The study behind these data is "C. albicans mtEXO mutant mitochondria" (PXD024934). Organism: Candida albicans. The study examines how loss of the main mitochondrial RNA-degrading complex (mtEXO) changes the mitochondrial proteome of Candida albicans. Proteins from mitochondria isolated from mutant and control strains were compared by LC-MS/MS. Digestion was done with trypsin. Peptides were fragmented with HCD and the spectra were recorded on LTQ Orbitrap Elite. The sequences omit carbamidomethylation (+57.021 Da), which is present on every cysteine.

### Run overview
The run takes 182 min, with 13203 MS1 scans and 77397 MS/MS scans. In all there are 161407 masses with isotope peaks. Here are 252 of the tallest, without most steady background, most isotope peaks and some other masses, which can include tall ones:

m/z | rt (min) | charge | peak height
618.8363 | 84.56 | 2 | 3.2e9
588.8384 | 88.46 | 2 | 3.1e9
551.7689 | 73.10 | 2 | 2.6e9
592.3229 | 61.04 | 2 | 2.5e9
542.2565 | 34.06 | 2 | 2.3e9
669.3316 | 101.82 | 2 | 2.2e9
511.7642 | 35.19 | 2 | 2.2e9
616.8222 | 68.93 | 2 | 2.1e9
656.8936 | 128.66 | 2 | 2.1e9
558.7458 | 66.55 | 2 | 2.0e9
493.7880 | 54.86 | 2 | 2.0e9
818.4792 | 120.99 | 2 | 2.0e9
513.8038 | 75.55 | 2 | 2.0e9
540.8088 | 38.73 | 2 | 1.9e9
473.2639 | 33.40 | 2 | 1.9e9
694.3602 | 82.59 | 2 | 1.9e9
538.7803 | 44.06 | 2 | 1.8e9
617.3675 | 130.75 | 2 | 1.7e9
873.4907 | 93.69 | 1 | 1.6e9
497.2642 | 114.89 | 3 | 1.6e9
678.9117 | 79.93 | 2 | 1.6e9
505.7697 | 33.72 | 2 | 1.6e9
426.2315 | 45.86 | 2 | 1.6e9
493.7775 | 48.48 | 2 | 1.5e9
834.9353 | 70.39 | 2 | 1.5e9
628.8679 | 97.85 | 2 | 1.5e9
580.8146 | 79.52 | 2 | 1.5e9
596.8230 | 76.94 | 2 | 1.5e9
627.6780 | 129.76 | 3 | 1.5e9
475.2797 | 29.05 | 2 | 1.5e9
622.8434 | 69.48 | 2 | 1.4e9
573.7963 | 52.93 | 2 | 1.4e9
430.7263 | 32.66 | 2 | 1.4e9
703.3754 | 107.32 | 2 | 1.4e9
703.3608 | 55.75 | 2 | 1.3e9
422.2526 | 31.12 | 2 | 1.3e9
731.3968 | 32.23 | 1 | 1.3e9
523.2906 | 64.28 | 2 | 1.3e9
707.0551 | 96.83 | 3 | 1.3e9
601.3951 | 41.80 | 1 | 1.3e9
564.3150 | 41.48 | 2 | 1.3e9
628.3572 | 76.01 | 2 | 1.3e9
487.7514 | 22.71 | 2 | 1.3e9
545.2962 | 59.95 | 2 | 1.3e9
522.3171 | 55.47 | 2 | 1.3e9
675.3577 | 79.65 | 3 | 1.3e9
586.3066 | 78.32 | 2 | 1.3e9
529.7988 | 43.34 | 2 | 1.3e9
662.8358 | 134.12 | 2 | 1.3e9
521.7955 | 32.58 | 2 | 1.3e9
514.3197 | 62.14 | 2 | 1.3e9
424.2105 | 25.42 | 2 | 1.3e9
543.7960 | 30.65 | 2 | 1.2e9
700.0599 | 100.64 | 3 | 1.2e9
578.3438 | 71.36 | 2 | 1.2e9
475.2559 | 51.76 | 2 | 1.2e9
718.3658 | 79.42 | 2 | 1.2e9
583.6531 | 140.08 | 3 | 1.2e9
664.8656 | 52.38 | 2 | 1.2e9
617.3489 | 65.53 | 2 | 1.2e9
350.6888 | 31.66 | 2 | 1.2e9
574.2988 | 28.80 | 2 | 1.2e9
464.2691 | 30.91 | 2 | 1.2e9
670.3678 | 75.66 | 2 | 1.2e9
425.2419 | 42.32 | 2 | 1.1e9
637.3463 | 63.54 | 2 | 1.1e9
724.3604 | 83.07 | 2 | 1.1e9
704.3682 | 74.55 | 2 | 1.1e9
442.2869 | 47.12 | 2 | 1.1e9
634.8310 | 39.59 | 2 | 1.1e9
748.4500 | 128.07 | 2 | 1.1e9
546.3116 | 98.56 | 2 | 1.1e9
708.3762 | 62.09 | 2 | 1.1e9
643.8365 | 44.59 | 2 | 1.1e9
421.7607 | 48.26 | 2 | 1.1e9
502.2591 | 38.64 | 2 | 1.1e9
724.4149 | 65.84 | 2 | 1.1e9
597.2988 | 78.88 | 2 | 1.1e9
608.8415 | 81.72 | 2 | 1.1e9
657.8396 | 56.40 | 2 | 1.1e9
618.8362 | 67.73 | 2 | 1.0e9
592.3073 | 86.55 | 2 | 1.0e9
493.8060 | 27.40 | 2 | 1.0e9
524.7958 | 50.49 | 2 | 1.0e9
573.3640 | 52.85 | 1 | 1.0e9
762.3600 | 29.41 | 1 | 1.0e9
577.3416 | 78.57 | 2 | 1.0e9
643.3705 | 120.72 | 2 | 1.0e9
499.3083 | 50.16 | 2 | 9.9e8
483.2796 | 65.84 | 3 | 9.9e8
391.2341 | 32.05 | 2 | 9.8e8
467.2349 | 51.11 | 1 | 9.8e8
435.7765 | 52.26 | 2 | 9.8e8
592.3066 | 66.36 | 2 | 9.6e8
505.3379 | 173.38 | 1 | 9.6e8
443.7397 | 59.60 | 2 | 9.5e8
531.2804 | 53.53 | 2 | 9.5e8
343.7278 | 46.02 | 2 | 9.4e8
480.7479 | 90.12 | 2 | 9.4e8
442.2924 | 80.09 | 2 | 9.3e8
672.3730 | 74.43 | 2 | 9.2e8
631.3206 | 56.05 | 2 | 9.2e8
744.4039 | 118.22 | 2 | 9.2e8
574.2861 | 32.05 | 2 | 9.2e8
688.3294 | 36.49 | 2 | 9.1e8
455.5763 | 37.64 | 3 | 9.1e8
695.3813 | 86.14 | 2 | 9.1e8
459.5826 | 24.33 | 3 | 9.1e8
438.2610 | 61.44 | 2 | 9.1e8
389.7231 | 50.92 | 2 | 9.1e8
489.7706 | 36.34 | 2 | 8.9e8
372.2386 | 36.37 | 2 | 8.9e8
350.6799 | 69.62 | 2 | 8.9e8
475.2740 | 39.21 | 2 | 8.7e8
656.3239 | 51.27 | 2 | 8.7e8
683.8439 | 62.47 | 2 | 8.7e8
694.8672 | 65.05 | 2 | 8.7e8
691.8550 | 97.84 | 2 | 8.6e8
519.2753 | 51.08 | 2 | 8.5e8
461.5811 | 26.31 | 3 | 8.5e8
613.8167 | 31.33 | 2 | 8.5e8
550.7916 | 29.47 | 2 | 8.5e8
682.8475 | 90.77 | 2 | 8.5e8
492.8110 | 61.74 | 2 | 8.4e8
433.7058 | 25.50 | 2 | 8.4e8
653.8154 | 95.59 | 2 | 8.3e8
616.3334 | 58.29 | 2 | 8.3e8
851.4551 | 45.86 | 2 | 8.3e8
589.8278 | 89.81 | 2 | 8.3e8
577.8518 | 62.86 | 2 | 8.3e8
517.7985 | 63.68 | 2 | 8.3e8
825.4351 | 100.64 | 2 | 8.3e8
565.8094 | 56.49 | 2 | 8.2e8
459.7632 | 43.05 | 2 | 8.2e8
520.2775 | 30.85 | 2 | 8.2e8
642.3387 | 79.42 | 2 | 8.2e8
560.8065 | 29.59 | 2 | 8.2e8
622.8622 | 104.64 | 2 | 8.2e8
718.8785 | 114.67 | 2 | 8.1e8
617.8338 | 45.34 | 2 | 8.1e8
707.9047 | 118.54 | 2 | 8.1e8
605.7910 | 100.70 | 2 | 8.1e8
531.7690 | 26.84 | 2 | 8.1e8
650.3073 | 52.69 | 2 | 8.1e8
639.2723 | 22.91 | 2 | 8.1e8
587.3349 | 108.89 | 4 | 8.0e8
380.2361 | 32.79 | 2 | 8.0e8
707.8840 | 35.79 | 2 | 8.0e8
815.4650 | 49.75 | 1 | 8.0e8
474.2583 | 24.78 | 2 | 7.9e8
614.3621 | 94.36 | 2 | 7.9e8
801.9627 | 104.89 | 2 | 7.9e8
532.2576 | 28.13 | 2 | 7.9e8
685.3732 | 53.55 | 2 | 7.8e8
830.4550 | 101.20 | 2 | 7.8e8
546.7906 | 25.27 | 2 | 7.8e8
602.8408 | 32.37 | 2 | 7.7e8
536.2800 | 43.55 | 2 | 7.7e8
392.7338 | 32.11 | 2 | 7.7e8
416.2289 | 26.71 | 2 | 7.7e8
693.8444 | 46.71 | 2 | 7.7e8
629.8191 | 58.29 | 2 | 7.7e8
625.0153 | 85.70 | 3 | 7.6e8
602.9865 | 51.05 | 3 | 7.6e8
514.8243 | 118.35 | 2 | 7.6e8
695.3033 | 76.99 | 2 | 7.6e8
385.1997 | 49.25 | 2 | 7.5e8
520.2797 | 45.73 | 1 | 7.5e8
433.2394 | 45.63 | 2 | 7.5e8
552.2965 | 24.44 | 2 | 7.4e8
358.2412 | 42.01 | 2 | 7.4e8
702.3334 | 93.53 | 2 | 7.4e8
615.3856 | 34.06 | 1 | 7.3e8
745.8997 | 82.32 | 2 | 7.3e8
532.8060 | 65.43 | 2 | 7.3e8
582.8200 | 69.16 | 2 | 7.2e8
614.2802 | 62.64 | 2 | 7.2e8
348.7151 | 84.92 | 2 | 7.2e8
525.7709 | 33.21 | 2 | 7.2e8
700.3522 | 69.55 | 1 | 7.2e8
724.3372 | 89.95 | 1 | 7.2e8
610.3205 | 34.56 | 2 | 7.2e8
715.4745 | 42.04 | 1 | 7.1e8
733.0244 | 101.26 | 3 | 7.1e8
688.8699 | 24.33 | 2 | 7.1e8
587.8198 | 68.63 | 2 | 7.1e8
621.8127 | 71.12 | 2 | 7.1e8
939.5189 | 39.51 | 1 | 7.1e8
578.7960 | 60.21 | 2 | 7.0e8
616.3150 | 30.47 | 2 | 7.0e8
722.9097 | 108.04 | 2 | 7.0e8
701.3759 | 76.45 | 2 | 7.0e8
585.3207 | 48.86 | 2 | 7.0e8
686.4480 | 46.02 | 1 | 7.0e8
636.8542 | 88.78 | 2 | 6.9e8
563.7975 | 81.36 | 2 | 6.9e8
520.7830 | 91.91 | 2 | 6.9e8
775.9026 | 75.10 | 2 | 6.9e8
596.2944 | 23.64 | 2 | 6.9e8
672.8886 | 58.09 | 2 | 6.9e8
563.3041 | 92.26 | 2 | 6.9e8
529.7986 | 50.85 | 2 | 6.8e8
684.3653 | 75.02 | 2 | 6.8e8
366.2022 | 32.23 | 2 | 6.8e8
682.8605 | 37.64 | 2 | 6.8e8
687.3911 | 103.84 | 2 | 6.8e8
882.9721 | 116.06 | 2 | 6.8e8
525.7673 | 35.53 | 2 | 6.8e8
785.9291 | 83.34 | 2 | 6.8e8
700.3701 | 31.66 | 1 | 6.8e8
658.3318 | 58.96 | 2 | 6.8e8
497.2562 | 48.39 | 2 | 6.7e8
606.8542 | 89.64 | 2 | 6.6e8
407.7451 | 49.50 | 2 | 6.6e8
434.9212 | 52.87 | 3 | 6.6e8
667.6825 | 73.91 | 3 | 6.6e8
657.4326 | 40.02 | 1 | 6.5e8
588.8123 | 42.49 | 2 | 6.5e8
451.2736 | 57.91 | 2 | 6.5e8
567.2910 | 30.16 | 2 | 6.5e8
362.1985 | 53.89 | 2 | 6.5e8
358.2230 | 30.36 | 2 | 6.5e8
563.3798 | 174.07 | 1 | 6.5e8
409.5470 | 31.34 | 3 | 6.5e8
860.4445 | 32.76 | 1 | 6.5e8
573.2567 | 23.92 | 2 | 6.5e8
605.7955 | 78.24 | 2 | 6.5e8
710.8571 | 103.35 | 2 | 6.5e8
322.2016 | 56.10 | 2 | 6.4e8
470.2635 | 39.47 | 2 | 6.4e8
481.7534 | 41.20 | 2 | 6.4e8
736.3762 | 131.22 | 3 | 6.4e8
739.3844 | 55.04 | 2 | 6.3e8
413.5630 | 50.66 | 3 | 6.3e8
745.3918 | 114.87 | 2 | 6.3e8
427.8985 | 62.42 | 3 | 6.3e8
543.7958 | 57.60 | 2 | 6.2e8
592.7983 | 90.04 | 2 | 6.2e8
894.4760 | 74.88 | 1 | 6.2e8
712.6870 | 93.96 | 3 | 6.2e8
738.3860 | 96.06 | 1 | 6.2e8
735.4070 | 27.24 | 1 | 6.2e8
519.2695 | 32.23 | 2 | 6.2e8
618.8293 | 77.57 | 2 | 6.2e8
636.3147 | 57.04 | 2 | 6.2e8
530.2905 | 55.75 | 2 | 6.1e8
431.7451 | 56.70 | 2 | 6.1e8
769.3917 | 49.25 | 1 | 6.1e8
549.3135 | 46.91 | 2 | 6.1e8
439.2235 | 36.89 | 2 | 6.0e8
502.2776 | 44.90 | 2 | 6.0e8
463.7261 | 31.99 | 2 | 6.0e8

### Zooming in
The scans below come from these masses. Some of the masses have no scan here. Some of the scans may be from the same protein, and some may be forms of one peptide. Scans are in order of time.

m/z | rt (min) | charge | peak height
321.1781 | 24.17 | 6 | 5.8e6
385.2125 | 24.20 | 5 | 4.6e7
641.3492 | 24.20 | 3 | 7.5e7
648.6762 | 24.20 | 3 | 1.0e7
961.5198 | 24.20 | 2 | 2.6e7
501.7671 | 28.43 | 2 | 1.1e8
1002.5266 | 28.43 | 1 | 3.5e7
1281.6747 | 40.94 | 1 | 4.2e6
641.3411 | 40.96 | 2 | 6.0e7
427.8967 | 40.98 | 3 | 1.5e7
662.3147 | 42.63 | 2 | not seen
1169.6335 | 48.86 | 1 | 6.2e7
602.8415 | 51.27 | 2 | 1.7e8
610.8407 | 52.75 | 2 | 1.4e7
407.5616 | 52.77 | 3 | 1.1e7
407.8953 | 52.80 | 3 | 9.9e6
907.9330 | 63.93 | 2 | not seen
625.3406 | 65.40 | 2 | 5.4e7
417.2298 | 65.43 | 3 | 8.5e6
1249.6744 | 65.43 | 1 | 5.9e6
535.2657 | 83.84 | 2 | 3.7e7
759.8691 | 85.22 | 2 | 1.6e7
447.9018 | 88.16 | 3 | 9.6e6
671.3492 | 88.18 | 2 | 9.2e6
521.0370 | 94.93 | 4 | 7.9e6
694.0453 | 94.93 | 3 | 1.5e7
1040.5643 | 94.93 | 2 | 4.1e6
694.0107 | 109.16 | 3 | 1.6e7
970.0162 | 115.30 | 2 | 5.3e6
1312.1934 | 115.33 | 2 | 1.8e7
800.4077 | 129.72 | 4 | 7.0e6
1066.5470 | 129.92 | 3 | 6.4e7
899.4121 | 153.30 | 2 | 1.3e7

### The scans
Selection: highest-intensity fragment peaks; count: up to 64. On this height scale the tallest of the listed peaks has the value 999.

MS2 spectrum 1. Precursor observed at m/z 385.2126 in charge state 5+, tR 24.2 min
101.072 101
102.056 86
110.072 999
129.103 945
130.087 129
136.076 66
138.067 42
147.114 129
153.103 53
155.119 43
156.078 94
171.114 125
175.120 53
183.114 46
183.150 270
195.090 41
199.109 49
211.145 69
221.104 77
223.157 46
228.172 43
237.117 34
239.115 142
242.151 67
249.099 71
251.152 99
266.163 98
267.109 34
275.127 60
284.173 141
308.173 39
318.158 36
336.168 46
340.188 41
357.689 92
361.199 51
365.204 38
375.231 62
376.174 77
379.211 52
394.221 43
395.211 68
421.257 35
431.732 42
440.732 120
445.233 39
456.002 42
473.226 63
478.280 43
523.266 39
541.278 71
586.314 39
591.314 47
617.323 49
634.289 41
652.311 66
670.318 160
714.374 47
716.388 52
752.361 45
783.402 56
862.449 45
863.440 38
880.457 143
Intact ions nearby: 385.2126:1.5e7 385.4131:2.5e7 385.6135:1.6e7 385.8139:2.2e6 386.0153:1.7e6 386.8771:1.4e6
Ion assignments:
| m/z | ion |
|---|---|
| 147.114 | y1 |
| 284.173 | y2 |
| 541.278 | y4 |
| 670.318 | y5 |
| 783.402 | y6 |
| 880.457 | y7 |
| 440.732 | y7 2+ |
| 199.109 | b2 |
| 129.103 | y1-H2O |
| 130.087 | y1-NH3 |
| 266.163 | y2-H2O |
| 394.221 | y3-H2O |
| 523.266 | y4-H2O |
| 652.311 | y5-H2O |
| 862.449 | y7-H2O |
| 171.114 | a2 |
| 318.158 | PTH-H2O internal |
| 336.168 | PTH internal |
| 340.188 | PIE internal |
| 376.174 | THH internal |
| 379.211 | HLQ internal |
| 473.226 | PTHH internal |
| 478.280 | HLQV internal |
| 586.314 | PTHHL internal |
| 714.374 | PTHHLQ internal |
| 101.072 | Imm-Q |
| 102.056 | Imm-E |
| 110.072 | Imm-H |
Proposed peptide: TPTHHLQVKPIEEQHK, probability 0.90
From: Oxysterol-binding protein (OSH4, A0A1D8PHG1)

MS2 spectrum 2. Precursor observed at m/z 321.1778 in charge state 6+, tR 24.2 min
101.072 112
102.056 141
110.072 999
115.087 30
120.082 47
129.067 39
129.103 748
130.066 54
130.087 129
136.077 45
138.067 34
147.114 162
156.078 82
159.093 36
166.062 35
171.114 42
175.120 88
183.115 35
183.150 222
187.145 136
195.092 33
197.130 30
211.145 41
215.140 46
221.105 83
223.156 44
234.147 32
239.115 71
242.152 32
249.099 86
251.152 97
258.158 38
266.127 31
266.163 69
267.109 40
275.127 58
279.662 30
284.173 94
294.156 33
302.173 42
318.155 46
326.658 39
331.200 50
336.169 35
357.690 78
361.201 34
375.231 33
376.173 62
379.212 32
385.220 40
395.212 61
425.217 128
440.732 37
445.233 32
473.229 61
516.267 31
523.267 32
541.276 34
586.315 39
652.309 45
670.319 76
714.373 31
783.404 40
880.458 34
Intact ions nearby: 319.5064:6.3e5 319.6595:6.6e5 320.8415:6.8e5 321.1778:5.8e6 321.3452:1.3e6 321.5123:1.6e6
Same neutral mass as scan 1, at another charge and at about the same time. The peaks in common include scan 1's y1, y2, y4, y5, y6, y7 and y7 2+.
Ion assignments:
| m/z | ion |
|---|---|
| 147.114 | y1 |
| 284.173 | y2 |
| 541.276 | y4 |
| 670.319 | y5 |
| 783.404 | y6 |
| 880.458 | y7 |
| 440.732 | y7 2+ |
| 294.156 | y7 3+ |
| 129.103 | y1-H2O |
| 130.087 | y1-NH3 |
| 266.163 | y2-H2O |
| 523.267 | y4-H2O |
| 652.309 | y5-H2O |
| 326.658 | y5-H2O 2+ |
| 171.114 | a2 |
| 318.155 | PTH-H2O internal |
| 336.169 | PTH internal |
| 376.173 | THH internal |
| 379.212 | HLQ internal |
| 473.229 | PTHH internal |
| 516.267 | HHLQ internal |
| 586.315 | PTHHL internal |
| 714.373 | PTHHLQ internal |
| 101.072 | Imm-Q |
| 102.056 | Imm-E |
| 110.072 | Imm-H |
Proposed peptide: TPTHHLQVKPIEEQHK, probability 0.90
From: Oxysterol-binding protein (OSH4, A0A1D8PHG1)

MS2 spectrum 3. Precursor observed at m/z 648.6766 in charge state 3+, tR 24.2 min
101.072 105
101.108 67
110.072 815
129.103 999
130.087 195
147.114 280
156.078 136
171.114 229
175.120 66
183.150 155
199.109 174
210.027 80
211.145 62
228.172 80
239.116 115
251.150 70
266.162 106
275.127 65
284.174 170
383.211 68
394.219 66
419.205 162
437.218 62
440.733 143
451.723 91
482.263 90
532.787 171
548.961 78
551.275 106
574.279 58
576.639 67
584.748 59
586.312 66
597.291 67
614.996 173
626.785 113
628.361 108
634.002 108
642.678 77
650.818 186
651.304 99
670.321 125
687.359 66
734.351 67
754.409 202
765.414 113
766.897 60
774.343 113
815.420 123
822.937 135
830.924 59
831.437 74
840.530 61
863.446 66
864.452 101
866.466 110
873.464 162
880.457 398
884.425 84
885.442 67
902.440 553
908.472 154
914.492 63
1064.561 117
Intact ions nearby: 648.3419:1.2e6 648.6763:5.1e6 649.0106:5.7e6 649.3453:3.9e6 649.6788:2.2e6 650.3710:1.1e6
Ion assignments: -
Proposed peptide: no peptide assigned

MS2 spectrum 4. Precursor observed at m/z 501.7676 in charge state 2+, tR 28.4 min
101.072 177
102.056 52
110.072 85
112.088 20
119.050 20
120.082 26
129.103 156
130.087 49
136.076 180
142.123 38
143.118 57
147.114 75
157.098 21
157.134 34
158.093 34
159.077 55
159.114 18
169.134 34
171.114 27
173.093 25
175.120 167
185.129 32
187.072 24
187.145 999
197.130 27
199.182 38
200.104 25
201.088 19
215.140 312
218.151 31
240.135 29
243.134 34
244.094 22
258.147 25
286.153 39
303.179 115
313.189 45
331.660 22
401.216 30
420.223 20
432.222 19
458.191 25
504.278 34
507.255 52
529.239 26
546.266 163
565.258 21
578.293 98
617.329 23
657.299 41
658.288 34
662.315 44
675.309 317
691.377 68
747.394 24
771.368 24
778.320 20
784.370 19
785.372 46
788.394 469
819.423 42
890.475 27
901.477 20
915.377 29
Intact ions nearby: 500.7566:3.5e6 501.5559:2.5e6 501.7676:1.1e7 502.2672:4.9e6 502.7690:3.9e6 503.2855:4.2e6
Ion assignments:
| m/z | ion |
|---|---|
| 175.120 | y1 |
| 303.179 | y2 |
| 432.222 | y3 |
| 546.266 | y4 |
| 675.309 | y5 |
| 788.394 | y6 |
| 901.477 | y7 |
| 215.140 | b2 |
| 158.093 | y1-NH3 |
| 286.153 | y2-NH3 |
| 529.239 | y4-NH3 |
| 657.299 | y5-H2O |
| 658.288 | y5-NH3 |
| 771.368 | y6-NH3 |
| 197.130 | b2-H2O |
| 187.145 | a2 |
| 243.134 | IE internal |
| 244.094 | EN internal |
| 101.072 | Imm-Q |
| 102.056 | Imm-E |
| 112.088 | Imm-R-NH3 |
Proposed peptide: TLIENEQR, probability 0.99
From: Oxysterol-binding protein (OSH4, A0A1D8PHG1)

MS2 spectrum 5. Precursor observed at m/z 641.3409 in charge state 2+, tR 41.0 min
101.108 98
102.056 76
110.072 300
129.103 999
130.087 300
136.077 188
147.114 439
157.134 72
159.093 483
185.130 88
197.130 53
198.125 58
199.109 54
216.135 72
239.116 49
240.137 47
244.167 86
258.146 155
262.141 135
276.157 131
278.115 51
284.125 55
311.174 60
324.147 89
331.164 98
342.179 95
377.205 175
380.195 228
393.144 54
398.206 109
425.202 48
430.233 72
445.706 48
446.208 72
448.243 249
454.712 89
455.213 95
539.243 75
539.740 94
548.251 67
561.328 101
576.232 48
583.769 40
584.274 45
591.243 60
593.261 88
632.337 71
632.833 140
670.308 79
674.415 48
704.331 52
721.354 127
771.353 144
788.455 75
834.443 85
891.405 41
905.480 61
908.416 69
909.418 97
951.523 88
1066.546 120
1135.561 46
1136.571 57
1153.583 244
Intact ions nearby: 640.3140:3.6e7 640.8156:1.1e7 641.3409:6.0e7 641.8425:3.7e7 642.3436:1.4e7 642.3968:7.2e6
Ion assignments:
| m/z | ion |
|---|---|
| 147.114 | y1 |
| 276.157 | y2 |
| 377.205 | y3 |
| 448.243 | y4 |
| 561.328 | y5 |
| 674.415 | y6 |
| 788.455 | y7 |
| 951.523 | y8 |
| 1066.546 | y9 |
| 1153.583 | y10 |
| 216.135 | b2 |
| 331.164 | b3 |
| 721.354 | b6 |
| 834.443 | b7 |
| 905.480 | b8 |
| 1135.561 | b10 |
| 129.103 | y1-H2O |
| 130.087 | y1-NH3 |
| 258.146 | y2-H2O |
| 430.233 | y4-H2O |
| 198.125 | b2-H2O |
| 199.109 | b2-NH3 |
| 591.243 | b5-NH3 |
| 704.331 | b6-NH3 |
| 101.108 | a1 |
| 632.337 | p-H2O 2+ |
| 632.833 | p-NH3 2+ |
| 157.134 | IA-CO internal |
| 185.130 | IA internal |
| 278.115 | YN internal |
| 393.144 | DYN internal |
| 102.056 | Imm-E |
| 136.077 | Imm-Y |
| 1136.571 | b10 13C |
Proposed peptide: KSDYNLIATEK, probability 0.99
From: Oxysterol-binding protein (OSH4, A0A1D8PHG1)

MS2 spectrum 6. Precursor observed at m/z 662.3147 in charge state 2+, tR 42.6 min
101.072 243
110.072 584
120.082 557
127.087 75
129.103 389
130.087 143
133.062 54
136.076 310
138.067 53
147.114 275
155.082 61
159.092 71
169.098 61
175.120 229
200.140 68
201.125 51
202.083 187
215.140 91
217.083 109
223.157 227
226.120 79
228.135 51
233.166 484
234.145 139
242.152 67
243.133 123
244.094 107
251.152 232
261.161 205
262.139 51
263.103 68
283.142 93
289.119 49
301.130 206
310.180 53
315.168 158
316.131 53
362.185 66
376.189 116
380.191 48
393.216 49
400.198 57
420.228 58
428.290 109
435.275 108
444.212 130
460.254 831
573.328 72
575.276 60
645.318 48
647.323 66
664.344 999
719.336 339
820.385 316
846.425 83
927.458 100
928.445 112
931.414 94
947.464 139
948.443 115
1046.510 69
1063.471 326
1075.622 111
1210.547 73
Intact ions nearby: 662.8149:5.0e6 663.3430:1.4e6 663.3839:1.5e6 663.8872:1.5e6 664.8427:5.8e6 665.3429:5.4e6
Ion assignments:
| m/z | ion |
|---|---|
| 175.120 | y1 |
| 460.254 | y4 |
| 575.276 | y5 |
| 719.336 | y7 |
| 820.385 | y8 |
| 948.443 | y9 |
| 1063.471 | y10 |
| 1210.547 | y11 |
| 261.161 | b2 |
| 376.189 | b3 |
| 931.414 | y9-NH3 |
| 233.166 | a2 |
| 101.072 | Imm-Q |
| 120.082 | Imm-F |
Proposed peptide: IFDQTGSDPTSR, probability 0.99
From: Type I HSP40 co-chaperone (HLJ1, A0A1D8PRI1)

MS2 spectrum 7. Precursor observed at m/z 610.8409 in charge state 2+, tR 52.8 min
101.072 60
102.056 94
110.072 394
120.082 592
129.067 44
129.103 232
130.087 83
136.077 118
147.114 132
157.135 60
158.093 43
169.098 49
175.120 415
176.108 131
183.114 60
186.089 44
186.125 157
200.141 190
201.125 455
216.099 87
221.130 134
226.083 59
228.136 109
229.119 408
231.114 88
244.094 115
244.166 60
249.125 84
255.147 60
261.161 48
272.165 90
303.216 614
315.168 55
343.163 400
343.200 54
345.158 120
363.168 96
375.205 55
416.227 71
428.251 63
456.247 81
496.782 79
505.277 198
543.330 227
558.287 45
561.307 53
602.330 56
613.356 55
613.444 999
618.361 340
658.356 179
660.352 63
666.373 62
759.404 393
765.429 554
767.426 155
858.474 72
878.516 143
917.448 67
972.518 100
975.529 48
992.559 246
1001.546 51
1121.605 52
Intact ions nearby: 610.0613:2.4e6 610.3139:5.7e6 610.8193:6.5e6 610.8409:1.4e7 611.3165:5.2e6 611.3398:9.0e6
Ion assignments:
| m/z | ion |
|---|---|
| 175.120 | y1 |
| 303.216 | y2 |
| 505.277 | y4 |
| 618.361 | y5 |
| 765.429 | y6 |
| 878.516 | y7 |
| 992.559 | y8 |
| 496.782 | y8 2+ |
| 1121.605 | y9 |
| 561.307 | y9 2+ |
| 229.119 | b2 |
| 343.163 | b3 |
| 456.247 | b4 |
| 158.093 | y1-NH3 |
| 975.529 | y8-NH3 |
| 201.125 | a2 |
| 315.168 | a3 |
| 428.251 | a4 |
| 602.330 | p-NH3 2+ |
| 200.141 | NL-CO internal |
| 216.099 | EN-CO internal |
| 226.083 | EN-H2O internal |
| 228.136 | NL internal |
| 244.094 | EN internal |
| 261.161 | LF internal |
| 375.205 | NLF internal |
| 102.056 | Imm-E |
| 120.082 | Imm-F |
Proposed peptide: VENLFISDKR, probability 0.99
From: Type I HSP40 co-chaperone (HLJ1, A0A1D8PRI1)

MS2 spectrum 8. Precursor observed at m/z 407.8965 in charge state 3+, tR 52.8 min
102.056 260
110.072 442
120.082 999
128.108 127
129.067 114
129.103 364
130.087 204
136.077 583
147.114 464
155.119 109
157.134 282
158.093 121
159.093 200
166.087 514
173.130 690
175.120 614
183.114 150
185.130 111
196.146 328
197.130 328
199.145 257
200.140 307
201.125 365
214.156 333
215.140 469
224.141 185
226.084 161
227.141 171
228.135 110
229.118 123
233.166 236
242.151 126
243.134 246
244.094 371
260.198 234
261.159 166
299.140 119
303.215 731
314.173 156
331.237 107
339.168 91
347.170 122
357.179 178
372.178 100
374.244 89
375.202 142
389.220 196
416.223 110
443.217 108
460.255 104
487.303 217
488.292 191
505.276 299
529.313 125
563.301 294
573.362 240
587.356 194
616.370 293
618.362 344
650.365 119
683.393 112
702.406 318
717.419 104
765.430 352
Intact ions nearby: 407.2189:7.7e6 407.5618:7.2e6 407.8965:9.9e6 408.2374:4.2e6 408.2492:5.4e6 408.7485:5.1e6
Ion assignments:
| m/z | ion |
|---|---|
| 175.120 | y1 |
| 303.215 | y2 |
| 505.276 | y4 |
| 618.362 | y5 |
| 765.430 | y6 |
| 229.118 | b2 |
| 158.093 | y1-NH3 |
| 201.125 | a2 |
| 339.168 | ENL-H2O internal |
| 357.179 | ENL internal |
| 374.244 | LFI internal |
| 375.202 | NLF internal |
| 488.292 | NLFI internal |
| 102.056 | Imm-E |
| 120.082 | Imm-F |
Proposed peptide: VENLFISDKR at M+1, probability 0.99
From: Type I HSP40 co-chaperone (HLJ1, A0A1D8PRI1)

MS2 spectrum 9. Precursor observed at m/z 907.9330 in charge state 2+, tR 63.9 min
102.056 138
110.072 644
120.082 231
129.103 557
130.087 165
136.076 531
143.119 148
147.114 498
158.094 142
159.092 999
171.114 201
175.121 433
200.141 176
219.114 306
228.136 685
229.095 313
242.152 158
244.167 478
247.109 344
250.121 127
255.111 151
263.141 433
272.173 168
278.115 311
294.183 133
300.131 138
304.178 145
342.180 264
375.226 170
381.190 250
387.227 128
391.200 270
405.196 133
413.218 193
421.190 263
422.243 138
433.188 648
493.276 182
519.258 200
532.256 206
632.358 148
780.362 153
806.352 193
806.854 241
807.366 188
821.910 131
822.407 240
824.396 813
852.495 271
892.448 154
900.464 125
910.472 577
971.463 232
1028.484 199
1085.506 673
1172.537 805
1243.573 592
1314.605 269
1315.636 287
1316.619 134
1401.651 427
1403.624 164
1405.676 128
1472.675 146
Ion assignments:
| m/z | ion |
|---|---|
| 175.121 | y1 |
| 824.396 | y8 |
| 971.463 | y9 |
| 1028.484 | y10 |
| 1085.506 | y11 |
| 1172.537 | y12 |
| 1243.573 | y13 |
| 1314.605 | y14 |
| 1401.651 | y15 |
| 1472.675 | y16 |
| 228.136 | b2 |
| 342.180 | b3 |
| 413.218 | b4 |
| 158.094 | y1-NH3 |
| 807.366 | y8-NH3 |
| 200.141 | a2 |
| 300.131 | NNA internal |
| 120.082 | Imm-F |
Proposed peptide: INNASAASGGFPSSSFSGR at M+1, probability 0.99
From: Type I HSP40 co-chaperone (HLJ1, A0A1D8PRI1)

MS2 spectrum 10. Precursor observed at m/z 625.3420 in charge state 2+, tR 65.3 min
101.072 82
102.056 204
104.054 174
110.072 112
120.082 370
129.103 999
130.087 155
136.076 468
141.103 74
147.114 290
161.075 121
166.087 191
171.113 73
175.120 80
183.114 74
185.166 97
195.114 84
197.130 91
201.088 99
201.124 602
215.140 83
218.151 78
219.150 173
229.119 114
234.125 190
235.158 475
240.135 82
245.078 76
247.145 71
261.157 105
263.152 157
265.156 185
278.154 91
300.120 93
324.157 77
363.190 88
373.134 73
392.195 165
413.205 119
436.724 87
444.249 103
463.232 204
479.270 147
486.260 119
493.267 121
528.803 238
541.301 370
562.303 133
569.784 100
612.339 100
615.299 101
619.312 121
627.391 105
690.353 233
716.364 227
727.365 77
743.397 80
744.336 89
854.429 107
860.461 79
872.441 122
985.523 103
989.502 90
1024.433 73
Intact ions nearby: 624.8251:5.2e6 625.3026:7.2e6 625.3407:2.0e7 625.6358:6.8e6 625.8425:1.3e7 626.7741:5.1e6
Ion assignments:
| m/z | ion |
|---|---|
| 166.087 | y1 |
| 265.156 | y2 |
| 486.260 | b4 |
| 615.299 | b5 |
| 743.397 | b6 |
| 872.441 | b7 |
| 436.724 | b7 2+ |
| 985.523 | b8 |
| 493.267 | b8 2+ |
| 247.145 | y2-H2O |
| 854.429 | b7-H2O |
| 102.056 | Imm-E |
| 120.082 | Imm-F |
Proposed peptide: KLEDEKEIVF, probability 0.99
From: Oxysterol-binding protein (OSH4, A0A1D8PHG1)

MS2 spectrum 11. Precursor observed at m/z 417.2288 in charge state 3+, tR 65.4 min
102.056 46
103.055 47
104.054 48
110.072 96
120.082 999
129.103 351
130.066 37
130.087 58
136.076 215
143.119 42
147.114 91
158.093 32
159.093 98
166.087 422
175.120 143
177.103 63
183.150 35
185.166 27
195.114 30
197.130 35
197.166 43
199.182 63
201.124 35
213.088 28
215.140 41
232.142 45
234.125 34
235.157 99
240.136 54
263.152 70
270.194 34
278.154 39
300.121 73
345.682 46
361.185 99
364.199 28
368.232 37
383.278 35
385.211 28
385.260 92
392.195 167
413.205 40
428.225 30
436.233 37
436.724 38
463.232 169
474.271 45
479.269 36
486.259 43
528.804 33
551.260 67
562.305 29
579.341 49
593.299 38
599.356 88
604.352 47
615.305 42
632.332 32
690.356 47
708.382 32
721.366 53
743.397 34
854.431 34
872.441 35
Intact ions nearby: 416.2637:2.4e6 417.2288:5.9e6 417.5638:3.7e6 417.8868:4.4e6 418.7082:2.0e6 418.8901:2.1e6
Same neutral mass as scan 10, in a different charge state and at about the same time. The peaks in common include scan 10's b4, b5, b6, b7, b7 2+ and y1.
Ion assignments:
| m/z | ion |
|---|---|
| 166.087 | y1 |
| 486.259 | b4 |
| 615.305 | b5 |
| 743.397 | b6 |
| 872.441 | b7 |
| 436.724 | b7 2+ |
| 854.431 | b7-H2O |
| 102.056 | Imm-E |
| 120.082 | Imm-F |
Proposed peptide: KLEDEKEIVF, probability 0.99
From: Oxysterol-binding protein (OSH4, A0A1D8PHG1)

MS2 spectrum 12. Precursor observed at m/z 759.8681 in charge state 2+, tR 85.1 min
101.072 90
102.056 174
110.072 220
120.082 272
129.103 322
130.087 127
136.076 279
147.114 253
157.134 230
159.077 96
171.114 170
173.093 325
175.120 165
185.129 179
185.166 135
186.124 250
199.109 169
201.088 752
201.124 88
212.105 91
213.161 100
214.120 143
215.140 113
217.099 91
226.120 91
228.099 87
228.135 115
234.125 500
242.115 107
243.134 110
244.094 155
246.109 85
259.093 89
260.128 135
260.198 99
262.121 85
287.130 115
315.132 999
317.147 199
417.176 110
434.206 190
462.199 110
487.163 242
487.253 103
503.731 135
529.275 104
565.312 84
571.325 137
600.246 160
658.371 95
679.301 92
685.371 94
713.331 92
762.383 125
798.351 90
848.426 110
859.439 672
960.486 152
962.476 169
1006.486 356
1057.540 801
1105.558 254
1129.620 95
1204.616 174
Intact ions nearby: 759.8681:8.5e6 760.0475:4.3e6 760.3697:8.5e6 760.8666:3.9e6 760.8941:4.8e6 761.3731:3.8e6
Ion assignments:
| m/z | ion |
|---|---|
| 147.114 | y1 |
| 260.198 | y2 |
| 762.383 | y6 |
| 859.439 | y7 |
| 960.486 | y8 |
| 1057.540 | y9 |
| 529.275 | y9 2+ |
| 1204.616 | y10 |
| 201.088 | b2 |
| 315.132 | b3 |
| 462.199 | b4 |
| 129.103 | y1-H2O |
| 130.087 | y1-NH3 |
| 173.093 | a2 |
| 434.206 | a4 |
| 171.114 | PT-CO internal |
| 199.109 | PT internal |
| 212.105 | PN internal |
| 234.125 | NF-CO internal |
| 244.094 | EN internal |
| 262.121 | NF internal |
| 487.163 | PNCD internal |
| 600.246 | PNCDI internal |
| 713.331 | PNCDIL internal |
| 102.056 | Imm-E |
| 120.082 | Imm-F |
Proposed peptide: AENFPTPNCDILK, probability 0.99
From: Type I HSP40 co-chaperone (HLJ1, A0A1D8PRI1)

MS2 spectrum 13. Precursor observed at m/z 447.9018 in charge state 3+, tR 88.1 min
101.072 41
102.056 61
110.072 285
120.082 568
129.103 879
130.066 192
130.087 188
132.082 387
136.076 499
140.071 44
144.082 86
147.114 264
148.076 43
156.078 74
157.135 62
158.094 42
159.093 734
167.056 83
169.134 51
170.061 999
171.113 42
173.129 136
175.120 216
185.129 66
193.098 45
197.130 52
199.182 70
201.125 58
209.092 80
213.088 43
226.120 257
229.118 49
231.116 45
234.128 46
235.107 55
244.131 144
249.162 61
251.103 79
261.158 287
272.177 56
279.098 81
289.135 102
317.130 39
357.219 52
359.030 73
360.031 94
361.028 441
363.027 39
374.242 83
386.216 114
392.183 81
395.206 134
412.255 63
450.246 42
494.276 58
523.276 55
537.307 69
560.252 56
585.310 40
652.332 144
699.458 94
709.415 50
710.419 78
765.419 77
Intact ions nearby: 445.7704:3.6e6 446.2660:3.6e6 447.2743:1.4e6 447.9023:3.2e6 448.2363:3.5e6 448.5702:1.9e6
Ion assignments:
| m/z | ion |
|---|---|
| 147.114 | y1 |
| 261.158 | y2 |
| 374.242 | y3 |
| 537.307 | y4 |
| 652.332 | y5 |
| 765.419 | y6 |
| 129.103 | y1-H2O |
| 130.087 | y1-NH3 |
| 244.131 | y2-NH3 |
| 357.219 | y3-NH3 |
| 560.252 | b4-NH3 |
| 392.183 | IDY internal |
| 120.082 | Imm-F |
| 136.076 | Imm-Y |
| 159.093 | Imm-W |
Proposed peptide: WFDKIDYLNK, probability 0.99
From: Oxysterol-binding protein (OSH4, A0A1D8PHG1)

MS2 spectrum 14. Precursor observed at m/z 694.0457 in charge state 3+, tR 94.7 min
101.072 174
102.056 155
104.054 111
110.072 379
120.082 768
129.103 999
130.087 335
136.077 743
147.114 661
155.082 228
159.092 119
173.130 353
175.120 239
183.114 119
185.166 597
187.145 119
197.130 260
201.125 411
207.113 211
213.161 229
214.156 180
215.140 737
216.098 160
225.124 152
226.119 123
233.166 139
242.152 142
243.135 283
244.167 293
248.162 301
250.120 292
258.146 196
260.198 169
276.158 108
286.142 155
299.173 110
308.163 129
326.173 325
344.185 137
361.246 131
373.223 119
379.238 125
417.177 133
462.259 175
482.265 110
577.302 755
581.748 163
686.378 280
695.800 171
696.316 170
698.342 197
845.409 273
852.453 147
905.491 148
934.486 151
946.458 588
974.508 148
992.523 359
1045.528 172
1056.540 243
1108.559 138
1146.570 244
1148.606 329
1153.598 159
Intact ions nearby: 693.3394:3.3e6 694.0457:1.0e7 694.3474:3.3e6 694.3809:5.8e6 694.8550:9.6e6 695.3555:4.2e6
Ion assignments:
| m/z | ion |
|---|---|
| 147.114 | y1 |
| 276.158 | y2 |
| 462.259 | y4 |
| 934.486 | y15 2+ |
| 213.161 | b2 |
| 129.103 | y1-H2O |
| 130.087 | y1-NH3 |
| 258.146 | y2-H2O |
| 185.166 | a2 |
| 101.072 | Imm-Q |
| 102.056 | Imm-E |
| 110.072 | Imm-H |
| 120.082 | Imm-F |
| 136.077 | Imm-Y |
Proposed peptide: VLSYKPHQFYEILSVEK, probability 0.90
From: Type I HSP40 co-chaperone (HLJ1, A0A1D8PRI1)
Probable second peptide in the scan: ELTVTFTDAYTK (2+, m/z 694.86): b2 243.135, y2 248.162, b3 344.185, y4 482.265, y6 698.342, y7 845.409, y8 946.458, y9 1045.528, y10 1146.570

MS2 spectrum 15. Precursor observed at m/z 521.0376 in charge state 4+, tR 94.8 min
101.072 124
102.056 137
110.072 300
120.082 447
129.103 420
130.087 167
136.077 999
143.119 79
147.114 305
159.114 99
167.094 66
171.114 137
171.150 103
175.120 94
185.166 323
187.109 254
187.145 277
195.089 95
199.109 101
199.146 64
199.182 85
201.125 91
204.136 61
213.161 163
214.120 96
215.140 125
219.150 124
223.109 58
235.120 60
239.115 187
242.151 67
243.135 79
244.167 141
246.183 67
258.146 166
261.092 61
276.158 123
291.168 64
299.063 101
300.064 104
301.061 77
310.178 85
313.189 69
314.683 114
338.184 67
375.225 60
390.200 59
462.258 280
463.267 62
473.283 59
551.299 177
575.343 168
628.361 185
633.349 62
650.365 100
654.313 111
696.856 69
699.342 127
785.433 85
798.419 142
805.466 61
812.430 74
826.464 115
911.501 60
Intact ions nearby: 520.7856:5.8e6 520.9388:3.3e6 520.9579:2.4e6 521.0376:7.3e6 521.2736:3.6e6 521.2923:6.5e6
Ion assignments:
| m/z | ion |
|---|---|
| 147.114 | y1 |
| 276.158 | y2 |
| 375.225 | y3 |
| 462.258 | y4 |
| 575.343 | y5 |
| 213.161 | b2 |
| 696.856 | b11 2+ |
| 129.103 | y1-H2O |
| 130.087 | y1-NH3 |
| 258.146 | y2-H2O |
| 185.166 | a2 |
| 101.072 | Imm-Q |
| 102.056 | Imm-E |
| 110.072 | Imm-H |
| 120.082 | Imm-F |
| 136.077 | Imm-Y |
Proposed peptide: VLSYKPHQFYEILSVEK at M+1, probability 0.90
From: Type I HSP40 co-chaperone (HLJ1, A0A1D8PRI1)

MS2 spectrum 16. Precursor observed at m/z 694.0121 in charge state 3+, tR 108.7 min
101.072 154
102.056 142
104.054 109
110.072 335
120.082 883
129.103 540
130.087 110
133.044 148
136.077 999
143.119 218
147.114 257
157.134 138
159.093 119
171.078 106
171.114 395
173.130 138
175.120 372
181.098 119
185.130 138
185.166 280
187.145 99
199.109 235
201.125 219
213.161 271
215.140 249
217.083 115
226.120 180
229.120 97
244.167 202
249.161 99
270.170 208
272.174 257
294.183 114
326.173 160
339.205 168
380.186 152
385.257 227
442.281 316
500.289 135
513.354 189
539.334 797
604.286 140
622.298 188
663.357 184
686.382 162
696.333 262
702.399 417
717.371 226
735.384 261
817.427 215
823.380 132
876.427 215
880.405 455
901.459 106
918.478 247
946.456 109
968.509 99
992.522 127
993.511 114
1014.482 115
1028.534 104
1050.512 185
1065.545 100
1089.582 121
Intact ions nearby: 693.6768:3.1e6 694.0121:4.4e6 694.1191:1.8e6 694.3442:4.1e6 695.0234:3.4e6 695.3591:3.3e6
Ion assignments: -
Proposed peptide: no reliable match

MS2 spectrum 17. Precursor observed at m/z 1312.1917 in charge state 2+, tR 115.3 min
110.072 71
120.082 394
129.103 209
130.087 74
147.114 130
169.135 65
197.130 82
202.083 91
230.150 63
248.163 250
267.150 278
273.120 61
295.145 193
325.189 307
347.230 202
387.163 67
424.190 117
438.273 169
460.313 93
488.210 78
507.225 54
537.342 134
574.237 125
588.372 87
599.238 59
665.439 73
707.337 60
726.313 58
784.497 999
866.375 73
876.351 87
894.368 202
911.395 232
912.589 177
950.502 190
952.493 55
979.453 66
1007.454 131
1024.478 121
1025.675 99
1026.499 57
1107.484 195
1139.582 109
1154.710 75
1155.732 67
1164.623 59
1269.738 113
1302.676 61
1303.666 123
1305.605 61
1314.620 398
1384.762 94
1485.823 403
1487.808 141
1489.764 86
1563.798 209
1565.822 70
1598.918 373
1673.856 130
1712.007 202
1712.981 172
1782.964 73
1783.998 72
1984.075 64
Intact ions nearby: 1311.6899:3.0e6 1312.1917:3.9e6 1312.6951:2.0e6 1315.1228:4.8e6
Ion assignments: -
Proposed peptide: unknown

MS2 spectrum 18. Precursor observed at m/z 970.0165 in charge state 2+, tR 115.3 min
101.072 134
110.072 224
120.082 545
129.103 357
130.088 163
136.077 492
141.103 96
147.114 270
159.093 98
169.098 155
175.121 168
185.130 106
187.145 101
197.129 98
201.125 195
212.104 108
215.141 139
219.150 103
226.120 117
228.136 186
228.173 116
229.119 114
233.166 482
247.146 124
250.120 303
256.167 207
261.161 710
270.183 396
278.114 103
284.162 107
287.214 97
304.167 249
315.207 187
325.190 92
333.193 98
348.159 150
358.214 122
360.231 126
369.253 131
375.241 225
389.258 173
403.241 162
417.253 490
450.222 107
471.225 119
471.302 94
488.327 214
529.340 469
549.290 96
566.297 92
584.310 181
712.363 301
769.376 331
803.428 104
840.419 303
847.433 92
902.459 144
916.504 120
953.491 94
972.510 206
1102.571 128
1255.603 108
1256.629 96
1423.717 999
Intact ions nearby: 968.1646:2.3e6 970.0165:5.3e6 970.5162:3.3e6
Ion assignments:
| m/z | ion |
|---|---|
| 147.114 | y1 |
| 450.222 | y4 |
| 549.290 | y5 |
| 712.363 | y6 |
| 769.376 | y7 |
| 840.419 | y8 |
| 953.491 | y9 |
| 1423.717 | y14 |
| 261.161 | b2 |
| 360.231 | b3 |
| 417.253 | b4 |
| 129.103 | y1-H2O |
| 130.088 | y1-NH3 |
| 233.166 | a2 |
| 389.258 | a4 |
| 141.103 | PA-CO internal |
| 169.098 | PA internal |
| 185.130 | IA internal |
| 197.129 | VP internal |
| 219.150 | FV-CO internal |
| 228.136 | NI internal |
| 247.146 | FV internal |
| 256.167 | VGV internal |
| 304.167 | FVG internal |
| 325.190 | GVPA internal |
| 471.225 | PATSN internal |
| 584.310 | PATSNI internal |
| 120.082 | Imm-F |
| 136.077 | Imm-Y |
Proposed peptide: LFVGVPATSNIAGYVDTSK, probability 0.99
From: Chitinase 2 (CHT2, P40953)

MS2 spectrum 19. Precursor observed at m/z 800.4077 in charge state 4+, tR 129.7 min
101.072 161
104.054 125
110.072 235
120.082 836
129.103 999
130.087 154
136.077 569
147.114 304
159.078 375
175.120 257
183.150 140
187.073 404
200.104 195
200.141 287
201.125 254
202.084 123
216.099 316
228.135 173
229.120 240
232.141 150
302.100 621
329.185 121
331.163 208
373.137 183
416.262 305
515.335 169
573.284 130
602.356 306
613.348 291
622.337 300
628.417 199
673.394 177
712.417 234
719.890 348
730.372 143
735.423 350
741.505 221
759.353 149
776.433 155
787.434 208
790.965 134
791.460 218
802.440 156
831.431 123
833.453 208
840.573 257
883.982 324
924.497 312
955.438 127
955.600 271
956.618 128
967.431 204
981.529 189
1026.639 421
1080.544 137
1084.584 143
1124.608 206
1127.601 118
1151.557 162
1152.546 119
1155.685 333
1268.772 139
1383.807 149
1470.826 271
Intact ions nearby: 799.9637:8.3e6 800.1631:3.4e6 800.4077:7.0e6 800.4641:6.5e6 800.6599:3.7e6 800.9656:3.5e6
Ion assignments:
| m/z | ion |
|---|---|
| 147.114 | y1 |
| 602.356 | y6 |
| 673.394 | y7 |
| 787.434 | y8 |
| 924.497 | y9 |
| 1124.608 | y11 |
| 719.890 | y14 2+ |
| 776.433 | y15 2+ |
| 833.453 | y16 2+ |
| 883.982 | y17 2+ |
| 187.073 | b2 |
| 302.100 | b3 |
| 373.137 | b4 |
| 955.438 | b9 |
| 129.103 | y1-H2O |
| 130.087 | y1-NH3 |
| 201.125 | y4-NH3 2+ |
| 159.078 | a2 |
| 329.185 | LTN internal |
| 110.072 | Imm-H |
| 120.082 | Imm-F |
Proposed peptide: DADAPIKDEFTN[Deamidated]LTNISNLSIHNAPSGTLK at M+1, probability 0.80; or DADAPIKDEFTNLTNISNLSIHNAPSGTLK at M+2, probability 0.10
From: Oxysterol-binding protein (OSH4, A0A1D8PHG1)

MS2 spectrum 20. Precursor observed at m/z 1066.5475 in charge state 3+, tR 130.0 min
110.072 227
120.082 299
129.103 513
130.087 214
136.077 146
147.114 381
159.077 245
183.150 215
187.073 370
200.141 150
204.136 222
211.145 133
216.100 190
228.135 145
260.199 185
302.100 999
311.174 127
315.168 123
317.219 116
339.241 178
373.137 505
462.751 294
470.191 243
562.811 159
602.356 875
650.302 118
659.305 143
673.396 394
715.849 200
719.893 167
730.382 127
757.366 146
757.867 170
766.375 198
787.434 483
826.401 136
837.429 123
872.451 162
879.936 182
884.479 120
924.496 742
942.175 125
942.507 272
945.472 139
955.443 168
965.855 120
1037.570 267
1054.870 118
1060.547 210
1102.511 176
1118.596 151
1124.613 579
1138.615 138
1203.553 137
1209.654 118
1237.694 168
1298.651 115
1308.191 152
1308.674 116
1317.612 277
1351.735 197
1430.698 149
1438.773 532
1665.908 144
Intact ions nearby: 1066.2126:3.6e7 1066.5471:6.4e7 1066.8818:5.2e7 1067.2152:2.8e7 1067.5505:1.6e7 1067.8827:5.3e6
Ion assignments:
| m/z | ion |
|---|---|
| 147.114 | y1 |
| 260.199 | y2 |
| 602.356 | y6 |
| 673.396 | y7 |
| 787.434 | y8 |
| 924.496 | y9 |
| 462.751 | y9 2+ |
| 1124.613 | y11 |
| 562.811 | y11 2+ |
| 1237.694 | y12 |
| 1351.735 | y13 |
| 1438.773 | y14 |
| 719.893 | y14 2+ |
| 1665.908 | y16 |
| 965.855 | y27 3+ |
| 187.073 | b2 |
| 302.100 | b3 |
| 373.137 | b4 |
| 470.191 | b5 |
| 826.401 | b8 |
| 955.443 | b9 |
| 1102.511 | b10 |
| 1203.553 | b11 |
| 1317.612 | b12 |
| 659.305 | b12 2+ |
| 1430.698 | b13 |
| 715.849 | b13 2+ |
| 766.375 | b14 2+ |
| 879.936 | b16 2+ |
| 129.103 | y1-H2O |
| 130.087 | y1-NH3 |
| 650.302 | b12-H2O 2+ |
| 757.366 | b14-H2O 2+ |
| 159.077 | a2 |
| 1060.547 | p-NH3 3+ |
| 183.150 | PI-CO internal |
| 200.141 | NL-CO internal |
| 211.145 | PI internal |
| 216.100 | TN internal |
| 228.135 | NL internal |
| 315.168 | NIS internal |
| 339.241 | PIK internal |
| 730.382 | PIKDEF internal |
| 110.072 | Imm-H |
| 120.082 | Imm-F |
| 757.867 | b14-H2O 2+ 13C |
Proposed peptide: DADAPIKDEFTNLTNISNLSIHNAPSGTLK at M+1, probability 0.95; or DADAPIKDEFTNLTN[Deamidated]ISNLSIHNAPSGTLK, probability 0.05
From: Oxysterol-binding protein (OSH4, A0A1D8PHG1)

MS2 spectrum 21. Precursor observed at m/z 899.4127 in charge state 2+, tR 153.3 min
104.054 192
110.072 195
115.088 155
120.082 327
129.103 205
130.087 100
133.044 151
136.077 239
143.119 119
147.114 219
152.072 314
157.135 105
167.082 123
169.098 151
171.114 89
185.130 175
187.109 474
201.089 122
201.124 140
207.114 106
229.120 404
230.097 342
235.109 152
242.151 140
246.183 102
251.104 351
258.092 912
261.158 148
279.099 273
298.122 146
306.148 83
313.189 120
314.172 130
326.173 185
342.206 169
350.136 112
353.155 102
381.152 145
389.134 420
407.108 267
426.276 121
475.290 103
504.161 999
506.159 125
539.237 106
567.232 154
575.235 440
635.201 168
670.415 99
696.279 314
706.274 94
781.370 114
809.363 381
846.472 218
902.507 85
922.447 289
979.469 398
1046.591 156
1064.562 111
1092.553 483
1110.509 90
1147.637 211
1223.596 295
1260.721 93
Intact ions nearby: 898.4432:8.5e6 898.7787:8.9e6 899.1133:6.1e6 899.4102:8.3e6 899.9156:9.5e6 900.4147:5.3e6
Ion assignments: -
Proposed peptide: no confident match

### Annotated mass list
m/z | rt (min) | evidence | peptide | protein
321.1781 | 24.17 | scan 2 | TPTHHLQVKPIEEQHK | OSH4
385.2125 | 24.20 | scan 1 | TPTHHLQVKPIEEQHK | OSH4
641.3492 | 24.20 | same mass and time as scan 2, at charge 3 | TPTHHLQVKPIEEQHK | OSH4
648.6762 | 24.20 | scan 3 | unknown | -
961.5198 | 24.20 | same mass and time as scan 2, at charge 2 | TPTHHLQVKPIEEQHK | OSH4
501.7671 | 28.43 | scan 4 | TLIENEQR | OSH4
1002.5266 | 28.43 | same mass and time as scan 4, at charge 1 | TLIENEQR | OSH4
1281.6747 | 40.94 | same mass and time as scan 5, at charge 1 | KSDYNLIATEK | OSH4
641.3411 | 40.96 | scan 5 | KSDYNLIATEK | OSH4
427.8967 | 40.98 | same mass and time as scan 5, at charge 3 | KSDYNLIATEK | OSH4
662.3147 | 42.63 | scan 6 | IFDQTGSDPTSR | HLJ1
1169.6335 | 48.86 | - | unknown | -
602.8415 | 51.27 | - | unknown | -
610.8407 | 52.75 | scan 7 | VENLFISDKR | HLJ1
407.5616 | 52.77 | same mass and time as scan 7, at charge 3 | VENLFISDKR | HLJ1
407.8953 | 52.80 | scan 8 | VENLFISDKR at M+1 | HLJ1
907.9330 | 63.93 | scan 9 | INNASAASGGFPSSSFSGR at M+1 | HLJ1
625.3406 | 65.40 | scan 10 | KLEDEKEIVF | OSH4
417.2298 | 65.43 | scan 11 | KLEDEKEIVF | OSH4
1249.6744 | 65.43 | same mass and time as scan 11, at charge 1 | KLEDEKEIVF | OSH4
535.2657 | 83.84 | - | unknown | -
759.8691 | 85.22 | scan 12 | AENFPTPNCDILK | HLJ1
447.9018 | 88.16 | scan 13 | WFDKIDYLNK | OSH4
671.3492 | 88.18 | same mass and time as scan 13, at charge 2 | WFDKIDYLNK | OSH4
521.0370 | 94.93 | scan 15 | VLSYKPHQFYEILSVEK at M+1 | HLJ1
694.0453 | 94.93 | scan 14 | VLSYKPHQFYEILSVEK | HLJ1
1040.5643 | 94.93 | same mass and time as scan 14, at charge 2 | VLSYKPHQFYEILSVEK | HLJ1
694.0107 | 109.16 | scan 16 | unknown | -
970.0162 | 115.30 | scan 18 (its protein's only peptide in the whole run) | LFVGVPATSNIAGYVDTSK | CHT2 (rests on one peptide)
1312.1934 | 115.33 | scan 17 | unknown | -
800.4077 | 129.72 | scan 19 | DADAPIKDEFTN[Deamidated]LTNISNLSIHNAPSGTLK at M+1 (uncertain) | OSH4
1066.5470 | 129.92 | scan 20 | DADAPIKDEFTNLTNISNLSIHNAPSGTLK at M+1 | OSH4
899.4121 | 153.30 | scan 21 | unknown | -

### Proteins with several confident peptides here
- Scans 1, 2, 4, 5, 10, 11, 13, 19 and 20: 6 peptides of Oxysterol-binding protein (OSH4, A0A1D8PHG1). These scans cover residues 298-313, 329-347, 364-403 and 421-430 of its 430 residues.
- Scans 6, 7, 8, 9, 12, 14 and 15: 5 peptides of Type I HSP40 co-chaperone (HLJ1, A0A1D8PRI1). These scans cover residues 16-32, 82-112, 274-283 and 314-326 of its 331 residues.